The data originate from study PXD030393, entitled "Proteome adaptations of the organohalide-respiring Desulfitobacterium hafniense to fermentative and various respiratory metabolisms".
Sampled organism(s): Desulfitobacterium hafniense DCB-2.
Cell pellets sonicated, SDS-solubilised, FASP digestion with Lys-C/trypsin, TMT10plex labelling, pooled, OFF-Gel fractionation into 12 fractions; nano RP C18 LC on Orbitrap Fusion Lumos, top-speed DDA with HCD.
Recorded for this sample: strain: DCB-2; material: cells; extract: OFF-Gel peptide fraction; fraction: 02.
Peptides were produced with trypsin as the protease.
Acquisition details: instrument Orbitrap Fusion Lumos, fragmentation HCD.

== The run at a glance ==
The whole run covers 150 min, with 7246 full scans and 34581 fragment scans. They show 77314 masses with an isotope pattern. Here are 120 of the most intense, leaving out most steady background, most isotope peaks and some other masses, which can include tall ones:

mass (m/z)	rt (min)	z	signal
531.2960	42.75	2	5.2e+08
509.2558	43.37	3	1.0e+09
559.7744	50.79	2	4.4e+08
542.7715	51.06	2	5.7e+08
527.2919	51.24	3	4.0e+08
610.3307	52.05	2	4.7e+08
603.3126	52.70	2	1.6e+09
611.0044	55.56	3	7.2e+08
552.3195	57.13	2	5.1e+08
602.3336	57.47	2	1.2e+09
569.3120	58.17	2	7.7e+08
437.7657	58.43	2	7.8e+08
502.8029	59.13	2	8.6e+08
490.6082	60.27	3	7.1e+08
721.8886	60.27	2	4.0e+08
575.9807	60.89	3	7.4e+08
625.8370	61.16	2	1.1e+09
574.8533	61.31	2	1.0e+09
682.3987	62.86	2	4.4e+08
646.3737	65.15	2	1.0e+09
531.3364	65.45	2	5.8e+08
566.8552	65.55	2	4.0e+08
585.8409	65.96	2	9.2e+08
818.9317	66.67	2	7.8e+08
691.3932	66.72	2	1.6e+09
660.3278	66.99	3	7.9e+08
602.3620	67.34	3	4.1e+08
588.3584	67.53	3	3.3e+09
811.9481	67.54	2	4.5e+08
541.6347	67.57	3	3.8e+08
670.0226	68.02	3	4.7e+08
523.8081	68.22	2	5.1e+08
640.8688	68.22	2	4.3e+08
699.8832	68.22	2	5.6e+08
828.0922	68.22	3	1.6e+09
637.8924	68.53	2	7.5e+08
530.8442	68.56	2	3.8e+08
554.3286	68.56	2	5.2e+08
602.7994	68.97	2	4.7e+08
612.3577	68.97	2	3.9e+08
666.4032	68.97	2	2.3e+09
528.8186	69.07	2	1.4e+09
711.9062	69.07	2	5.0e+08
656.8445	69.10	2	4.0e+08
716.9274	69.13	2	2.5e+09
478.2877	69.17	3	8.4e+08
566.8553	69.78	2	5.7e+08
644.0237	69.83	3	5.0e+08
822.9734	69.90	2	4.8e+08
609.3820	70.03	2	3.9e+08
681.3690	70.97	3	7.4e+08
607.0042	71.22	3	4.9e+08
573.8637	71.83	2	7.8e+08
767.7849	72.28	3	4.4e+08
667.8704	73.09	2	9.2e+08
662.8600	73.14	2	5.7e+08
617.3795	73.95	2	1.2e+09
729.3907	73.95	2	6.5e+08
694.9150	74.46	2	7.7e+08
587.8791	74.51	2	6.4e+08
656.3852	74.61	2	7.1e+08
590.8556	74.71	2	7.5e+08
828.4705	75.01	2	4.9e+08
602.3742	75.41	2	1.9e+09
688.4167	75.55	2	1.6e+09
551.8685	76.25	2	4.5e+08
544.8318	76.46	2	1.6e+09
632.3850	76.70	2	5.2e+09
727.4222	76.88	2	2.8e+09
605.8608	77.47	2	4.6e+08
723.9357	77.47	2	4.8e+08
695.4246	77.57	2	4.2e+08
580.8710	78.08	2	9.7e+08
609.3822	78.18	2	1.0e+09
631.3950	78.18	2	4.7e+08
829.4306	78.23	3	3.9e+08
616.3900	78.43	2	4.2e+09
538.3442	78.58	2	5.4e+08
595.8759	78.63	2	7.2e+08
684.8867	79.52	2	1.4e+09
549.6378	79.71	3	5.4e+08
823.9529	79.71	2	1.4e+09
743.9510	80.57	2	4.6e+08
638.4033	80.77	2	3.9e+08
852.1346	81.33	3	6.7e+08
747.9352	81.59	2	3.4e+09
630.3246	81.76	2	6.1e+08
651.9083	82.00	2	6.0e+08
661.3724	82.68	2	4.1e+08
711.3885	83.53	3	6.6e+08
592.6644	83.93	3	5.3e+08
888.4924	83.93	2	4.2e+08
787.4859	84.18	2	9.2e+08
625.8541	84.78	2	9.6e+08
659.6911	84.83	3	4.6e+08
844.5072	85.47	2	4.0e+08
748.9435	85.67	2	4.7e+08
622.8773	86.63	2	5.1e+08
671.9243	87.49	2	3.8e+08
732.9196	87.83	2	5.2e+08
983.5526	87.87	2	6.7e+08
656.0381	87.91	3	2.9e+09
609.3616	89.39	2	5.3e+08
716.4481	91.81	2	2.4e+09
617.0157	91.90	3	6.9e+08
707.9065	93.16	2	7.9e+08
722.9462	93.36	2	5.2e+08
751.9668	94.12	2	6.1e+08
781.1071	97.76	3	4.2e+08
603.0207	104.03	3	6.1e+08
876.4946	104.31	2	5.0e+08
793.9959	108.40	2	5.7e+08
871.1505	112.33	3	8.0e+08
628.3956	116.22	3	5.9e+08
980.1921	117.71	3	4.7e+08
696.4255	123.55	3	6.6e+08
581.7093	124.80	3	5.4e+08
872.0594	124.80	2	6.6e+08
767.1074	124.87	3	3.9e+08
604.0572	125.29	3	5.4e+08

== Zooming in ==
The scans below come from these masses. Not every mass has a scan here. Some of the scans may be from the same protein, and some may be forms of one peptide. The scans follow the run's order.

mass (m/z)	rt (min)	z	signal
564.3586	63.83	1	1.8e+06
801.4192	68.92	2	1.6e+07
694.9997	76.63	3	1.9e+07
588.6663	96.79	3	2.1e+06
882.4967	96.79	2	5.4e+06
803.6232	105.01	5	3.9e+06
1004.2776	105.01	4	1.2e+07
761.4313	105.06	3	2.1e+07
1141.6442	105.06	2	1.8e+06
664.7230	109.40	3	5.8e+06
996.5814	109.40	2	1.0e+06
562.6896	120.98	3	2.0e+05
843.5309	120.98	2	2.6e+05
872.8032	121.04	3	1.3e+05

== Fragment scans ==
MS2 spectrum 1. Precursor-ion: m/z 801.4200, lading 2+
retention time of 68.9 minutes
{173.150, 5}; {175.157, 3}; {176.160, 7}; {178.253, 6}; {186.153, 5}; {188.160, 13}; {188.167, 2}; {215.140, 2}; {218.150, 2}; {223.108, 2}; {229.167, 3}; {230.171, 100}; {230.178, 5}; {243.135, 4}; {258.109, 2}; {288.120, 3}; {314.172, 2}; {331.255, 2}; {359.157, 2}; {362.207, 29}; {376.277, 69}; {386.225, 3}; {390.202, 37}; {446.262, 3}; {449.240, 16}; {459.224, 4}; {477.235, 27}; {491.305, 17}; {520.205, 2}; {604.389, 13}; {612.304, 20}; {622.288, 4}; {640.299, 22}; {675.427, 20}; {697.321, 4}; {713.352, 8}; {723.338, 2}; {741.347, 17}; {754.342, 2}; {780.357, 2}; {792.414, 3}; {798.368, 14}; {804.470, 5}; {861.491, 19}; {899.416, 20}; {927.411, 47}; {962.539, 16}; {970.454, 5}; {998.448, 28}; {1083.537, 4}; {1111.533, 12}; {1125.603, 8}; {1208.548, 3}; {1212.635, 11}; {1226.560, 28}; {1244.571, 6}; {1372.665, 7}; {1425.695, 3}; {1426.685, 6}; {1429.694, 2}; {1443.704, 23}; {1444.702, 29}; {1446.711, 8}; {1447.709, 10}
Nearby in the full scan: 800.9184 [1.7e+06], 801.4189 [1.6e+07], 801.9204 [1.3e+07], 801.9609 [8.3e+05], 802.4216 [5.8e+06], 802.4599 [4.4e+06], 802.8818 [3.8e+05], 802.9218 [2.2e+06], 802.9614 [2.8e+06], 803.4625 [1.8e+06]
Identified fragments:
- intact tag, 230.171
- internal GEA, 258.109
- internal TGE, 288.120
- internal EAL, 314.172
- internal TGEA, 359.157
- a1, 362.207
- y1, 376.277
- b1, 390.202
- a2, 449.240
- b2-H2O, 459.224
- b2, 477.235
- y2, 491.305
- y3, 604.389
- a3, 612.304
- b3-H2O, 622.288
- b3, 640.299
- y4, 675.427
- a4, 713.352
- b4-H2O, 723.338
- b4, 741.347
- b5-H2O, 780.357
- p-H2O²⁺, 792.414
- b5, 798.368
- y5, 804.470
- y6, 861.491
- a6, 899.416
- b6, 927.411
- y7, 962.539
- a7, 970.454
- b7, 998.448
- a8, 1083.537
- b8, 1111.533
- y8, 1125.603
- b9-H2O, 1208.548
- y9, 1212.635
- b9, 1226.560
Interpretation: [TMT6plex]-C[Carbamidomethyl]SYTGEALDK[TMT6plex] [confident, 99%]
Source protein: Glutamine synthetase catalytic region (Dhaf_1327, B8G265)

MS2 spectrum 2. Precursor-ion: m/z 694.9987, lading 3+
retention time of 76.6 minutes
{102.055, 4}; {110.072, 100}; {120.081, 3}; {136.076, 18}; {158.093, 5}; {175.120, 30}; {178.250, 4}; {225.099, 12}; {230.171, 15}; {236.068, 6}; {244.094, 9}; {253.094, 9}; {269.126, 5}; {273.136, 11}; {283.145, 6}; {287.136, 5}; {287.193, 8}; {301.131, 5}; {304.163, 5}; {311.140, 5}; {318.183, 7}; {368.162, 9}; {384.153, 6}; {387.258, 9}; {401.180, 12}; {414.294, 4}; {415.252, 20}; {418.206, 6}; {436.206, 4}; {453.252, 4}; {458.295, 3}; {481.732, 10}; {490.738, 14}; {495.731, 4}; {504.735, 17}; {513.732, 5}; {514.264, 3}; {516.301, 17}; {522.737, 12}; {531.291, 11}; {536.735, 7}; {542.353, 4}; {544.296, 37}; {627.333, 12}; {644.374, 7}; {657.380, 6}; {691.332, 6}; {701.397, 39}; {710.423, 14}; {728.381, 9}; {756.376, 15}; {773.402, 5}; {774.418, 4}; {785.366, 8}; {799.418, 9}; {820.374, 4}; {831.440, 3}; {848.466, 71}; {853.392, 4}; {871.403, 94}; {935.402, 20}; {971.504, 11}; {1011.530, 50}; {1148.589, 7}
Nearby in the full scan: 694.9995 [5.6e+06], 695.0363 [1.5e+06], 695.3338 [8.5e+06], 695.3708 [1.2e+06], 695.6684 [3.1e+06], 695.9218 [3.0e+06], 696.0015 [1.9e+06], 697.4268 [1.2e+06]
Identified fragments:
- imm E, 102.055
- imm H, 110.072
- imm F, 120.081
- imm Y, 136.076
- y1-NH3, 158.093
- y1, 175.120
- internal DH-CO, 225.099
- intact tag, 230.171
- internal NE, 244.094
- internal DH, 253.094
- internal HY-CO, 273.136
- internal YF-CO, 283.145
- y2-NH3, 287.136
- b1, 287.193
- internal HY, 301.131
- y2, 304.163
- internal YF, 311.140
- internal FGI, 318.183
- internal YFG, 368.162
- a2, 387.258
- y3-NH3, 401.180
- b2, 415.252
- y3, 418.206
- y4-NH3, 514.264
- a3, 516.301
- y4, 531.291
- b7²⁺, 536.735
- b3, 544.296
- b4-CH4SO, 627.333
- y5, 644.374
- b4, 691.332
- y6, 701.397
- b5-CH4SO, 756.376
- b5, 820.374
- y7-NH3, 831.440
- y7, 848.466
- b6-CH4SO, 871.403
- b6, 935.402
- y8, 1011.530
- y9, 1148.589
Interpretation: [TMT6plex]-GQEM[Oxidation]EDHYFGIINER [confident, 99%]
Source protein: Glutamine synthetase catalytic region (Dhaf_1327, B8G265)

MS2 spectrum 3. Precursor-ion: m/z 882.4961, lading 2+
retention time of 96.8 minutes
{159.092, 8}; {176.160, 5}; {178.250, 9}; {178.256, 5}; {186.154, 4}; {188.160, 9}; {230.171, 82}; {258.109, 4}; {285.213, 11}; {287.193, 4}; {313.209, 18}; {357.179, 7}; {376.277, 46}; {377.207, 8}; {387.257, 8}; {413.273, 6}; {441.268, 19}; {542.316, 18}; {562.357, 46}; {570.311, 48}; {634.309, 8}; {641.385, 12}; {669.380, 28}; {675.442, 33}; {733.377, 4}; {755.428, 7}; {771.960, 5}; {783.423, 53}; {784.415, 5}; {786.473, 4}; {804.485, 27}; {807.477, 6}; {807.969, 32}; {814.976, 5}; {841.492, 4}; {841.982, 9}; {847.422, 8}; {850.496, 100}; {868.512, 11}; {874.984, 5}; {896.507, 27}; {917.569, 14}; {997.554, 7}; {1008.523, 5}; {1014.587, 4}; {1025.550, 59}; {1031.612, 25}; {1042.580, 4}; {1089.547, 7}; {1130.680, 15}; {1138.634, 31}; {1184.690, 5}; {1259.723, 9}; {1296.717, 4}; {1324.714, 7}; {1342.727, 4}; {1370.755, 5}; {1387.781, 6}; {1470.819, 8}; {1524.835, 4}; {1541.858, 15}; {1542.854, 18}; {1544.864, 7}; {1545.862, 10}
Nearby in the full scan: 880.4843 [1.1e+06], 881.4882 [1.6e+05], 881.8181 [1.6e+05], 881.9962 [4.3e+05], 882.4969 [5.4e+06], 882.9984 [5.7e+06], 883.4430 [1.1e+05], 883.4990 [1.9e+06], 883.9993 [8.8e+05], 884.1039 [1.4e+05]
Identified fragments:
- imm W, 159.092
- intact tag, 230.171
- internal QEV, 357.179
- y1, 376.277
- b1, 377.207
- b2-CH4SO, 441.268
- y2, 562.357
- b3-CH4SO, 570.311
- b3, 634.309
- b4-CH4SO, 669.380
- y3, 675.442
- b4, 733.377
- b5-CH4SO, 783.423
- y4-H2O, 786.473
- y4, 804.485
- b5, 847.422
- p-CH4SO²⁺, 850.496
- b6-CH4SO, 896.507
- y5, 917.569
- y6-NH3, 1014.587
- b7-CH4SO, 1025.550
- y6, 1031.612
- b7, 1089.547
- y7, 1130.680
- b8-CH4SO, 1138.634
- y8, 1259.723
- b9-CH4SO, 1324.714
- y9-NH3, 1370.755
- y9, 1387.781
Interpretation: [TMT6plex]-M[Oxidation]QEVNIELWK[TMT6plex] [confident, 99%]
Source protein: Glutamine synthetase catalytic region (Dhaf_1327, B8G265)

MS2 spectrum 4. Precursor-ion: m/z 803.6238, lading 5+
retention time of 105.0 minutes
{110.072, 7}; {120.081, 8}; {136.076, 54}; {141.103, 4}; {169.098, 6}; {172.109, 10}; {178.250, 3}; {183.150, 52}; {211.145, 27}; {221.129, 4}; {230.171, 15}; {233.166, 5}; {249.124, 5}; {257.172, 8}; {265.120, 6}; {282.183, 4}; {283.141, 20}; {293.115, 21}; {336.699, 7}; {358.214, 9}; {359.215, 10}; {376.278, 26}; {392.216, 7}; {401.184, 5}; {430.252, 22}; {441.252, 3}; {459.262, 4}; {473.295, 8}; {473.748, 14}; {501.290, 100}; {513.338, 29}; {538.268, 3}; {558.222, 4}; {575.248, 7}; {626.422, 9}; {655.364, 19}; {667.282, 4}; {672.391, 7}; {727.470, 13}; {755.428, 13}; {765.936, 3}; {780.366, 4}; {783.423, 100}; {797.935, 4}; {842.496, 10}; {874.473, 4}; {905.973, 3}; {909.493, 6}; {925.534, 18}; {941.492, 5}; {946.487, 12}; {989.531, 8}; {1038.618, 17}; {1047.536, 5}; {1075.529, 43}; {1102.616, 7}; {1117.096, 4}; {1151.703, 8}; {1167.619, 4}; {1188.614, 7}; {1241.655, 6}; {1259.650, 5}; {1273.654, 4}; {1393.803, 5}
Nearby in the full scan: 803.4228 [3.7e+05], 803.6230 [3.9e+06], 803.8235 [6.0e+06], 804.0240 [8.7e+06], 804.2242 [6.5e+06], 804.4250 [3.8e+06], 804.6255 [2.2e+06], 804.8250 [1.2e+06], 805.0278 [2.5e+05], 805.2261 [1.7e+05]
Identified fragments:
- imm H, 110.072
- imm F, 120.081
- imm Y, 136.076
- internal AP-CO, 141.103
- internal AP, 169.098
- internal PI-CO, 183.150
- internal PI, 211.145
- internal FT-CO, 221.129
- intact tag, 230.171
- internal FT, 249.124
- y2²⁺, 257.172
- internal YE-CO, 265.120
- internal IAP, 282.183
- internal PGQ, 283.141
- internal YE, 293.115
- internal PIF, 358.214
- b1, 359.215
- y1, 376.278
- b2, 430.252
- internal PIFT, 459.262
- a3, 473.295
- b3, 501.290
- y2, 513.338
- internal PGQYE, 575.248
- y3, 626.422
- b5, 655.364
- y9²⁺, 672.391
- y4, 727.470
- a6, 755.428
- y11-CH4SO²⁺, 765.936
- b6, 783.423
- y11²⁺, 797.935
- y5, 842.496
- y13²⁺, 905.973
- y14-CH4SO²⁺, 909.493
- y6-CH4SO, 925.534
- y14²⁺, 941.492
- b7, 946.487
- y6, 989.531
- y7-CH4SO, 1038.618
- a8, 1047.536
- b8, 1075.529
- y7, 1102.616
- y8-CH4SO, 1151.703
- b9, 1188.614
- b10, 1259.650
- y10-CH4SO, 1393.803
Interpretation: [TMT6plex]-EAAPGQYEIAPIFTSTNIATDHNQIIM[Oxidation]DTLHK[TMT6plex] [confident, 99%]
Source protein: Glutamine synthetase catalytic region (Dhaf_1327, B8G265)

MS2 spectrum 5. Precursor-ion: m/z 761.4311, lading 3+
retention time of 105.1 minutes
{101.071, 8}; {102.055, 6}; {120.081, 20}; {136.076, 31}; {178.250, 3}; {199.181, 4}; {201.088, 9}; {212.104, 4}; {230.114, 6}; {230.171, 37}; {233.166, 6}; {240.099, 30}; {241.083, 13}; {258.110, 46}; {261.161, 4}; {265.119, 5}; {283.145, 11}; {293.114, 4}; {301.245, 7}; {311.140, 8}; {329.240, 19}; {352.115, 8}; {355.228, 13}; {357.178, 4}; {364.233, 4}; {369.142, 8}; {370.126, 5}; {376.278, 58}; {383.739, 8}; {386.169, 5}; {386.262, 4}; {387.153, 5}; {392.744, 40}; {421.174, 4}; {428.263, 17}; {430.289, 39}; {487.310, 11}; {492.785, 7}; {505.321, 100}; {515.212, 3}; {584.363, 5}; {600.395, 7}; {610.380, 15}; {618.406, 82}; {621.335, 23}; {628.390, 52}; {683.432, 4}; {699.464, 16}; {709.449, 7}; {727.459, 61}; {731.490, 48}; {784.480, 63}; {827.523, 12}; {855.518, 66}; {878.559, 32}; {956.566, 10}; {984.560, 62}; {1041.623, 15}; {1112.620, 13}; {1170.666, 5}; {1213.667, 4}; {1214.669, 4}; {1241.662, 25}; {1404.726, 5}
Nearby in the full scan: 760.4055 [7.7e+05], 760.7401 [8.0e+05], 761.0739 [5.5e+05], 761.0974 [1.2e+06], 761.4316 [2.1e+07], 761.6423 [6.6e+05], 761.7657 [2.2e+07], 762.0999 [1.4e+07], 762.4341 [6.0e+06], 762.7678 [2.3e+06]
Identified fragments:
- imm Q, 101.071
- imm E, 102.055
- imm F, 120.081
- imm Y, 136.076
- internal AE, 201.088
- internal EQ-CO, 230.114
- intact tag, 230.171
- internal FL-CO, 233.166
- internal EQ-H2O, 240.099
- internal EQ, 258.110
- internal FL, 261.161
- internal EY-CO, 265.119
- internal YF-CO, 283.145
- internal EY, 293.114
- a1, 301.245
- internal YF, 311.140
- b1, 329.240
- internal VGAE, 357.178
- internal EQE-H2O, 369.142
- y1, 376.278
- internal GAEQ, 386.169
- internal EQE, 387.153
- internal QEY, 421.174
- b2, 430.289
- y2-H2O, 487.310
- y2, 505.321
- y3-H2O, 600.395
- b4-H2O, 610.380
- y3, 618.406
- b4, 628.390
- a5, 699.464
- b5-H2O, 709.449
- b5, 727.459
- y4, 731.490
- b6, 784.480
- a7, 827.523
- b7, 855.518
- y5, 878.559
- a8, 956.566
- b8, 984.560
- y6, 1041.623
- b9, 1112.620
- y7, 1170.666
- a10, 1213.667
- a10+i, 1214.669
- b10, 1241.662
- b11, 1404.726
Interpretation: [TMT6plex]-VTPTVGAEQEYFLIEK[TMT6plex] [confident, 99%]
Source protein: Glutamine synthetase catalytic region (Dhaf_1327, B8G265)

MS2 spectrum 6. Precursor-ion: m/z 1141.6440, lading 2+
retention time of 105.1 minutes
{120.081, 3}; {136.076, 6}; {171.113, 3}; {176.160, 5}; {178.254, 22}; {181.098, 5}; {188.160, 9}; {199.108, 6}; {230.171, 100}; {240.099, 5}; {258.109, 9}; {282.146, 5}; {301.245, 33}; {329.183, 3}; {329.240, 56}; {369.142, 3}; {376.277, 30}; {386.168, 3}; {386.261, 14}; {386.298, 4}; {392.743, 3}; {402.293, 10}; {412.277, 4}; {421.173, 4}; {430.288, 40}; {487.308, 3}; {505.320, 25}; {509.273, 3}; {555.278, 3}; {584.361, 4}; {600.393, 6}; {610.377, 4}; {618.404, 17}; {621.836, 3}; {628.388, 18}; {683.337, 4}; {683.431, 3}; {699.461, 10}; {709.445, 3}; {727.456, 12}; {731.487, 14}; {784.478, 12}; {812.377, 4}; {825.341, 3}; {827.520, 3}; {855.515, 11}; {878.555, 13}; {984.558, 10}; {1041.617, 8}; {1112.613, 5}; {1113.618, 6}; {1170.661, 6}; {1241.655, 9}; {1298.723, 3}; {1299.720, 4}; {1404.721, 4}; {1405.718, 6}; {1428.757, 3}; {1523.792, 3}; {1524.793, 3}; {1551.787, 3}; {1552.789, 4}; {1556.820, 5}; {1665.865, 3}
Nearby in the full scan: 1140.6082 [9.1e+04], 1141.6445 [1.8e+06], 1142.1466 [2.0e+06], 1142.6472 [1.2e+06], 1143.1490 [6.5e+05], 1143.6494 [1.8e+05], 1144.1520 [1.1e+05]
The same neutral mass as scan 5, in a different charge state and at about the same time. Shared peaks include that scan's b11, y1, y2, y3, y4, y5, y6 and y7.
Identified fragments:
- imm F, 120.081
- imm Y, 136.076
- internal TP-CO, 171.113
- internal TP-H2O, 181.098
- internal TP, 199.108
- intact tag, 230.171
- internal EQ-H2O, 240.099
- internal EQ, 258.109
- a1, 301.245
- internal TVGA, 329.183
- b1, 329.240
- y1, 376.277
- internal GAEQ, 386.168
- a2, 402.293
- b2-H2O, 412.277
- internal QEY, 421.173
- b2, 430.288
- y2-H2O, 487.308
- y2, 505.320
- internal PTVGAE, 555.278
- y3-H2O, 600.393
- b4-H2O, 610.377
- y3, 618.404
- b4, 628.388
- a5, 699.461
- b5-H2O, 709.445
- b5, 727.456
- y4, 731.487
- b6, 784.478
- a7, 827.520
- b7, 855.515
- y5, 878.555
- b8, 984.558
- y6, 1041.617
- b9, 1112.613
- b9+i, 1113.618
- y7, 1170.661
- b10, 1241.655
- y8, 1298.723
- b11, 1404.721
- b11+i, 1405.718
- a12, 1523.792
- a12+i, 1524.793
- b12, 1551.787
- b12+i, 1552.789
Interpretation: [TMT6plex]-VTPTVGAEQEYFLIEK[TMT6plex] [confident, 99%]
Source protein: Glutamine synthetase catalytic region (Dhaf_1327, B8G265)

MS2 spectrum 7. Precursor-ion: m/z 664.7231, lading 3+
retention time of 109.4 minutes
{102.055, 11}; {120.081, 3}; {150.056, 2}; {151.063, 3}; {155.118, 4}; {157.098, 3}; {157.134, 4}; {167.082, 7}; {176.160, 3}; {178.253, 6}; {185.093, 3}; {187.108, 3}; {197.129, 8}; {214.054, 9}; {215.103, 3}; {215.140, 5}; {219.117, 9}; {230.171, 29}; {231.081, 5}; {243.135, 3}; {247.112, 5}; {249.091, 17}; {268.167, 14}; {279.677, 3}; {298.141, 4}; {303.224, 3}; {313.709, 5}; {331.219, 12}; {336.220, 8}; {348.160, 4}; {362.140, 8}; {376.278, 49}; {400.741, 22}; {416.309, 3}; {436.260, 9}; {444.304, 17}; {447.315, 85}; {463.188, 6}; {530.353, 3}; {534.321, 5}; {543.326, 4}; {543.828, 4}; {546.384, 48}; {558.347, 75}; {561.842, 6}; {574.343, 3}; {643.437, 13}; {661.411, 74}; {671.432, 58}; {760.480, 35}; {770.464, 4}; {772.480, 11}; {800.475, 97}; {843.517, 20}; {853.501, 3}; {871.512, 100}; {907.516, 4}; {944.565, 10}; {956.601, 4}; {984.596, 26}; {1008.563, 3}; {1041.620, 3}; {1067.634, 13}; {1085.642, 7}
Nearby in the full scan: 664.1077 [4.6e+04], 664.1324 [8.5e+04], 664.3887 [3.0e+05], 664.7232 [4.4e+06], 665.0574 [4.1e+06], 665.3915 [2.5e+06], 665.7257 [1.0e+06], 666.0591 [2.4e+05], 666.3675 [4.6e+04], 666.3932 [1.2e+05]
Identified fragments:
- imm E, 102.055
- internal VD-CO, 187.108
- internal LT-H2O, 197.129
- internal VD, 215.103
- internal LT, 215.140
- internal M[Oxidation]V-CO, 219.117
- intact tag, 230.171
- internal TM[Oxidation]-H2O, 231.081
- internal IE, 243.135
- internal M[Oxidation]V, 247.112
- internal TM[Oxidation], 249.091
- a1, 303.224
- b1, 331.219
- internal TM[Oxidation]V, 348.160
- internal M[Oxidation]VD, 362.140
- y1, 376.278
- a2, 416.309
- b2, 444.304
- y2, 447.315
- internal TM[Oxidation]VD, 463.188
- a3, 530.353
- y3, 546.384
- b3, 558.347
- a4, 643.437
- y4, 661.411
- b4, 671.432
- y5, 760.480
- a5, 772.480
- b5, 800.475
- a6, 843.517
- b6-H2O, 853.501
- b6, 871.512
- y6, 907.516
- y7-CH4SO, 944.565
- a7, 956.601
- b7, 984.596
- y7, 1008.563
- b8-H2O, 1067.634
- b8, 1085.642
Interpretation: [TMT6plex]-TINIEALTM[Oxidation]VDVAK[TMT6plex] [confident, 99%]
Source protein: Glutamine synthetase catalytic region (Dhaf_1327, B8G265)

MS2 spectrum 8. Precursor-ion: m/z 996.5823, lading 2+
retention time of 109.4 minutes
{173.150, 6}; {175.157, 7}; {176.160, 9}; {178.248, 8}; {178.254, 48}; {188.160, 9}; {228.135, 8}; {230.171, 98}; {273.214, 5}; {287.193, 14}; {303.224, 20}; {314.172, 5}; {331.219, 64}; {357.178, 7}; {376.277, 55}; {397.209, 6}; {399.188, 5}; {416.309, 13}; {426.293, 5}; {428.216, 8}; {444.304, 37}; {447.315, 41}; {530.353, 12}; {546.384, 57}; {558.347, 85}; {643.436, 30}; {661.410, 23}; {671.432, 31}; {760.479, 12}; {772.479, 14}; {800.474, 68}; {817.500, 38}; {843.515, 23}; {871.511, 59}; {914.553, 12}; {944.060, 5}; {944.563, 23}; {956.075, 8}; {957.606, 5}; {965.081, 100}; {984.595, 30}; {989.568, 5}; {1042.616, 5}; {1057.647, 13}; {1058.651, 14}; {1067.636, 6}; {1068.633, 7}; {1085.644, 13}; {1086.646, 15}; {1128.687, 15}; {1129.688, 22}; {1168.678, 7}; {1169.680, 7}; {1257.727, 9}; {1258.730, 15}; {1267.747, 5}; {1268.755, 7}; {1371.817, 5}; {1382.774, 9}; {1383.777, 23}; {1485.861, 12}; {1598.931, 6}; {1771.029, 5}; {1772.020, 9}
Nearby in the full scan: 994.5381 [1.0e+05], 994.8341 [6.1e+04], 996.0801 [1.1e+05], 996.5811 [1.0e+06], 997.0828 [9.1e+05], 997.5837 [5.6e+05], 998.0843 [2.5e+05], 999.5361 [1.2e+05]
Same neutral mass as scan 7, in a different charge state and at about the same time. Shared peaks include scan 7's b6, b7, b8, y1, y2, y3, y4 and y5.
Identified fragments:
- internal IN, 228.135
- intact tag, 230.171
- a1, 303.224
- internal IEA, 314.172
- b1, 331.219
- internal NIE, 357.178
- y1, 376.277
- a2, 416.309
- b2-H2O, 426.293
- internal NIEA, 428.216
- b2, 444.304
- y2, 447.315
- a3, 530.353
- y3, 546.384
- b3, 558.347
- a4, 643.436
- y4, 661.410
- b4, 671.432
- y5, 760.479
- a5, 772.479
- b5, 800.474
- a6, 843.515
- b6, 871.511
- y7-CH4SO, 944.563
- b7, 984.595
- a8, 1057.647
- a8+i, 1058.651
- b8-H2O, 1067.636
- b8-H2O+i, 1068.633
- b8, 1085.644
- b8+i, 1086.646
- y9-CH4SO, 1128.687
- b9-CH4SO, 1168.678
- b9-CH4SO+i, 1169.680
- y10-CH4SO, 1257.727
- b10-CH4SO, 1267.747
- b10-CH4SO+i, 1268.755
- b11-CH4SO, 1382.774
Interpretation: [TMT6plex]-TINIEALTM[Oxidation]VDVAK[TMT6plex] [confident, 99%]
Source protein: Glutamine synthetase catalytic region (Dhaf_1327, B8G265)

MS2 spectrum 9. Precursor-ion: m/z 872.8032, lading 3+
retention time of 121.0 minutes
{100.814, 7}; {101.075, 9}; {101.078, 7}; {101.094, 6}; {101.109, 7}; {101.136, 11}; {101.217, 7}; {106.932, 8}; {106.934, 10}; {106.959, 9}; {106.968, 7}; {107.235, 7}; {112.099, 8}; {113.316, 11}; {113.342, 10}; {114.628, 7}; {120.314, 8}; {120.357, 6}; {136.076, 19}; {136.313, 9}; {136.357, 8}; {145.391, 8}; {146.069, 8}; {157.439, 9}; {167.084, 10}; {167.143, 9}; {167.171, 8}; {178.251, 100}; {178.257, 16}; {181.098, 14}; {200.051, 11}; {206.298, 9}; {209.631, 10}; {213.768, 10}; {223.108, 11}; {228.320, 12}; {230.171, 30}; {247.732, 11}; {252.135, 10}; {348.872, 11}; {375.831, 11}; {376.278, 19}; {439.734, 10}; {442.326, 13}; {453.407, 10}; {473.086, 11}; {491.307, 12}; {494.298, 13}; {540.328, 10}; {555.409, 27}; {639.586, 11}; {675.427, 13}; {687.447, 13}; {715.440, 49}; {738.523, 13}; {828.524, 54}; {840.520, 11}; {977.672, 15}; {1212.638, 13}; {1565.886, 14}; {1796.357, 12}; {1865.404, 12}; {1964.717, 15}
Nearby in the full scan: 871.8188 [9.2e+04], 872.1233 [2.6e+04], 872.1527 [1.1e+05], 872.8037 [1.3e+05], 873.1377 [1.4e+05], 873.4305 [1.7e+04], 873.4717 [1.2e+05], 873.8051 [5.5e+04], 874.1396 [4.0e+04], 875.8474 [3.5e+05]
Compared with scan 1, the neutral mass is about 1014.56 Da heavier. The peaks in common include that scan's y1, y2, y4 and y9.
Identified fragments:
- imm Y, 136.076
- intact tag, 230.171
- y1, 376.278
- b2, 442.326
- y2, 491.307
- b3, 555.409
- y4, 675.427
- a4, 687.447
- b4, 715.440
- b5, 828.524
- y9, 1212.638
Interpretation: [TMT6plex]-VILC[Carbamidomethyl]IPTAFC[Carbamidomethyl]SYTGEALDK[TMT6plex] [probable, 90%]
Source protein: Glutamine synthetase catalytic region (Dhaf_1327, B8G265)

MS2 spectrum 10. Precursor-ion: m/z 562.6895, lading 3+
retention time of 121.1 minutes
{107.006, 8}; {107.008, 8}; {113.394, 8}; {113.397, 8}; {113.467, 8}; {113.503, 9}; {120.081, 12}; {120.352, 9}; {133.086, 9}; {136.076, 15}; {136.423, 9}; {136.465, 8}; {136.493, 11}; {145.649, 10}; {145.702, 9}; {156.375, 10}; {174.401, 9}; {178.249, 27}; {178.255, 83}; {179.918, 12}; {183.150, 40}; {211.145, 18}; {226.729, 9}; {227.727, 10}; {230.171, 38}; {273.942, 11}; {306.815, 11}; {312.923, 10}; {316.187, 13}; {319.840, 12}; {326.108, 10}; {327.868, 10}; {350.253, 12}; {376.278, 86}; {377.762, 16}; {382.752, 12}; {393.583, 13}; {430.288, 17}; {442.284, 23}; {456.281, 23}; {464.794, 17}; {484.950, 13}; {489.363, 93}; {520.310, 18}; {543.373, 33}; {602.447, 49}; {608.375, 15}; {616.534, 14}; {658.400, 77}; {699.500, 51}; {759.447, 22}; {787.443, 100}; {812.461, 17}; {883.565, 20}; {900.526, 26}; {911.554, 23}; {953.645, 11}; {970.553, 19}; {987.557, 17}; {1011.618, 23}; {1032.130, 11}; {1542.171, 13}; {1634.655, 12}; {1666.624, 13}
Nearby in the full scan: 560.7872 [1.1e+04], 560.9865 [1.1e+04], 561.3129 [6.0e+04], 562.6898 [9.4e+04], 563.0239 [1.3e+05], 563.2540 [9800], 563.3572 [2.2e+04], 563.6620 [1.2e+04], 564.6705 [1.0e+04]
Identified fragments:
- internal PL-CO, 183.150
- internal PL, 211.145
- intact tag, 230.171
- y4²⁺, 350.253
- y1, 376.278
- b2, 430.288
- y2, 489.363
- b3, 543.373
- y3, 602.447
- b4, 658.400
- y4, 699.500
- a5, 759.447
- b5, 787.443
- b6, 900.526
- b7, 987.557
Interpretation: [TMT6plex]-SLLN[Deamidated]EISPLLK[TMT6plex] [confident, 99%]
Source protein: Glutamine synthetase catalytic region (Dhaf_1327, B8G265)

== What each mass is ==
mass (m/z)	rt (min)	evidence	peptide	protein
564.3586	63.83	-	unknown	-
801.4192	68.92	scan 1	[TMT6plex]-C[Carbamidomethyl]SYTGEALDK[TMT6plex]	Glutamine synthetase catalytic region (B8G265)
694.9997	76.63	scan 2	[TMT6plex]-GQEM[Oxidation]EDHYFGIINER	Glutamine synthetase catalytic region (B8G265)
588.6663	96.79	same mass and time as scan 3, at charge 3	[TMT6plex]-M[Oxidation]QEVNIELWK[TMT6plex]	Glutamine synthetase catalytic region (B8G265)
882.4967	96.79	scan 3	[TMT6plex]-M[Oxidation]QEVNIELWK[TMT6plex]	Glutamine synthetase catalytic region (B8G265)
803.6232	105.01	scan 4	[TMT6plex]-EAAPGQYEIAPIFTSTNIATDHNQIIM[Oxidation]DTLHK[TMT6plex]	Glutamine synthetase catalytic region (B8G265)
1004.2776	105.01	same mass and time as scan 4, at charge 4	[TMT6plex]-EAAPGQYEIAPIFTSTNIATDHNQIIM[Oxidation]DTLHK[TMT6plex]	Glutamine synthetase catalytic region (B8G265)
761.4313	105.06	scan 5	[TMT6plex]-VTPTVGAEQEYFLIEK[TMT6plex]	Glutamine synthetase catalytic region (B8G265)
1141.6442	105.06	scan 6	[TMT6plex]-VTPTVGAEQEYFLIEK[TMT6plex]	Glutamine synthetase catalytic region (B8G265)
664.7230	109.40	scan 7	[TMT6plex]-TINIEALTM[Oxidation]VDVAK[TMT6plex]	Glutamine synthetase catalytic region (B8G265)
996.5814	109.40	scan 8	[TMT6plex]-TINIEALTM[Oxidation]VDVAK[TMT6plex]	Glutamine synthetase catalytic region (B8G265)
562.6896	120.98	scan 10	[TMT6plex]-SLLN[Deamidated]EISPLLK[TMT6plex]	Glutamine synthetase catalytic region (B8G265)
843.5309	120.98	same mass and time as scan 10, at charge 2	[TMT6plex]-SLLN[Deamidated]EISPLLK[TMT6plex]	Glutamine synthetase catalytic region (B8G265)
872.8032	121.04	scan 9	[TMT6plex]-VILC[Carbamidomethyl]IPTAFC[Carbamidomethyl]SYTGEALDK[TMT6plex]	Glutamine synthetase catalytic region (B8G265)

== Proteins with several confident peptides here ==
- Scans 1, 2, 3, 4, 5, 6, 7, 8, 9 and 10: 8 peptides of Glutamine synthetase catalytic region (Dhaf_1327, B8G265). These scans cover residues 138-156, 186-201, 225-239, 244-253, 264-295, 570-583 and 618-628 of its 697 residues.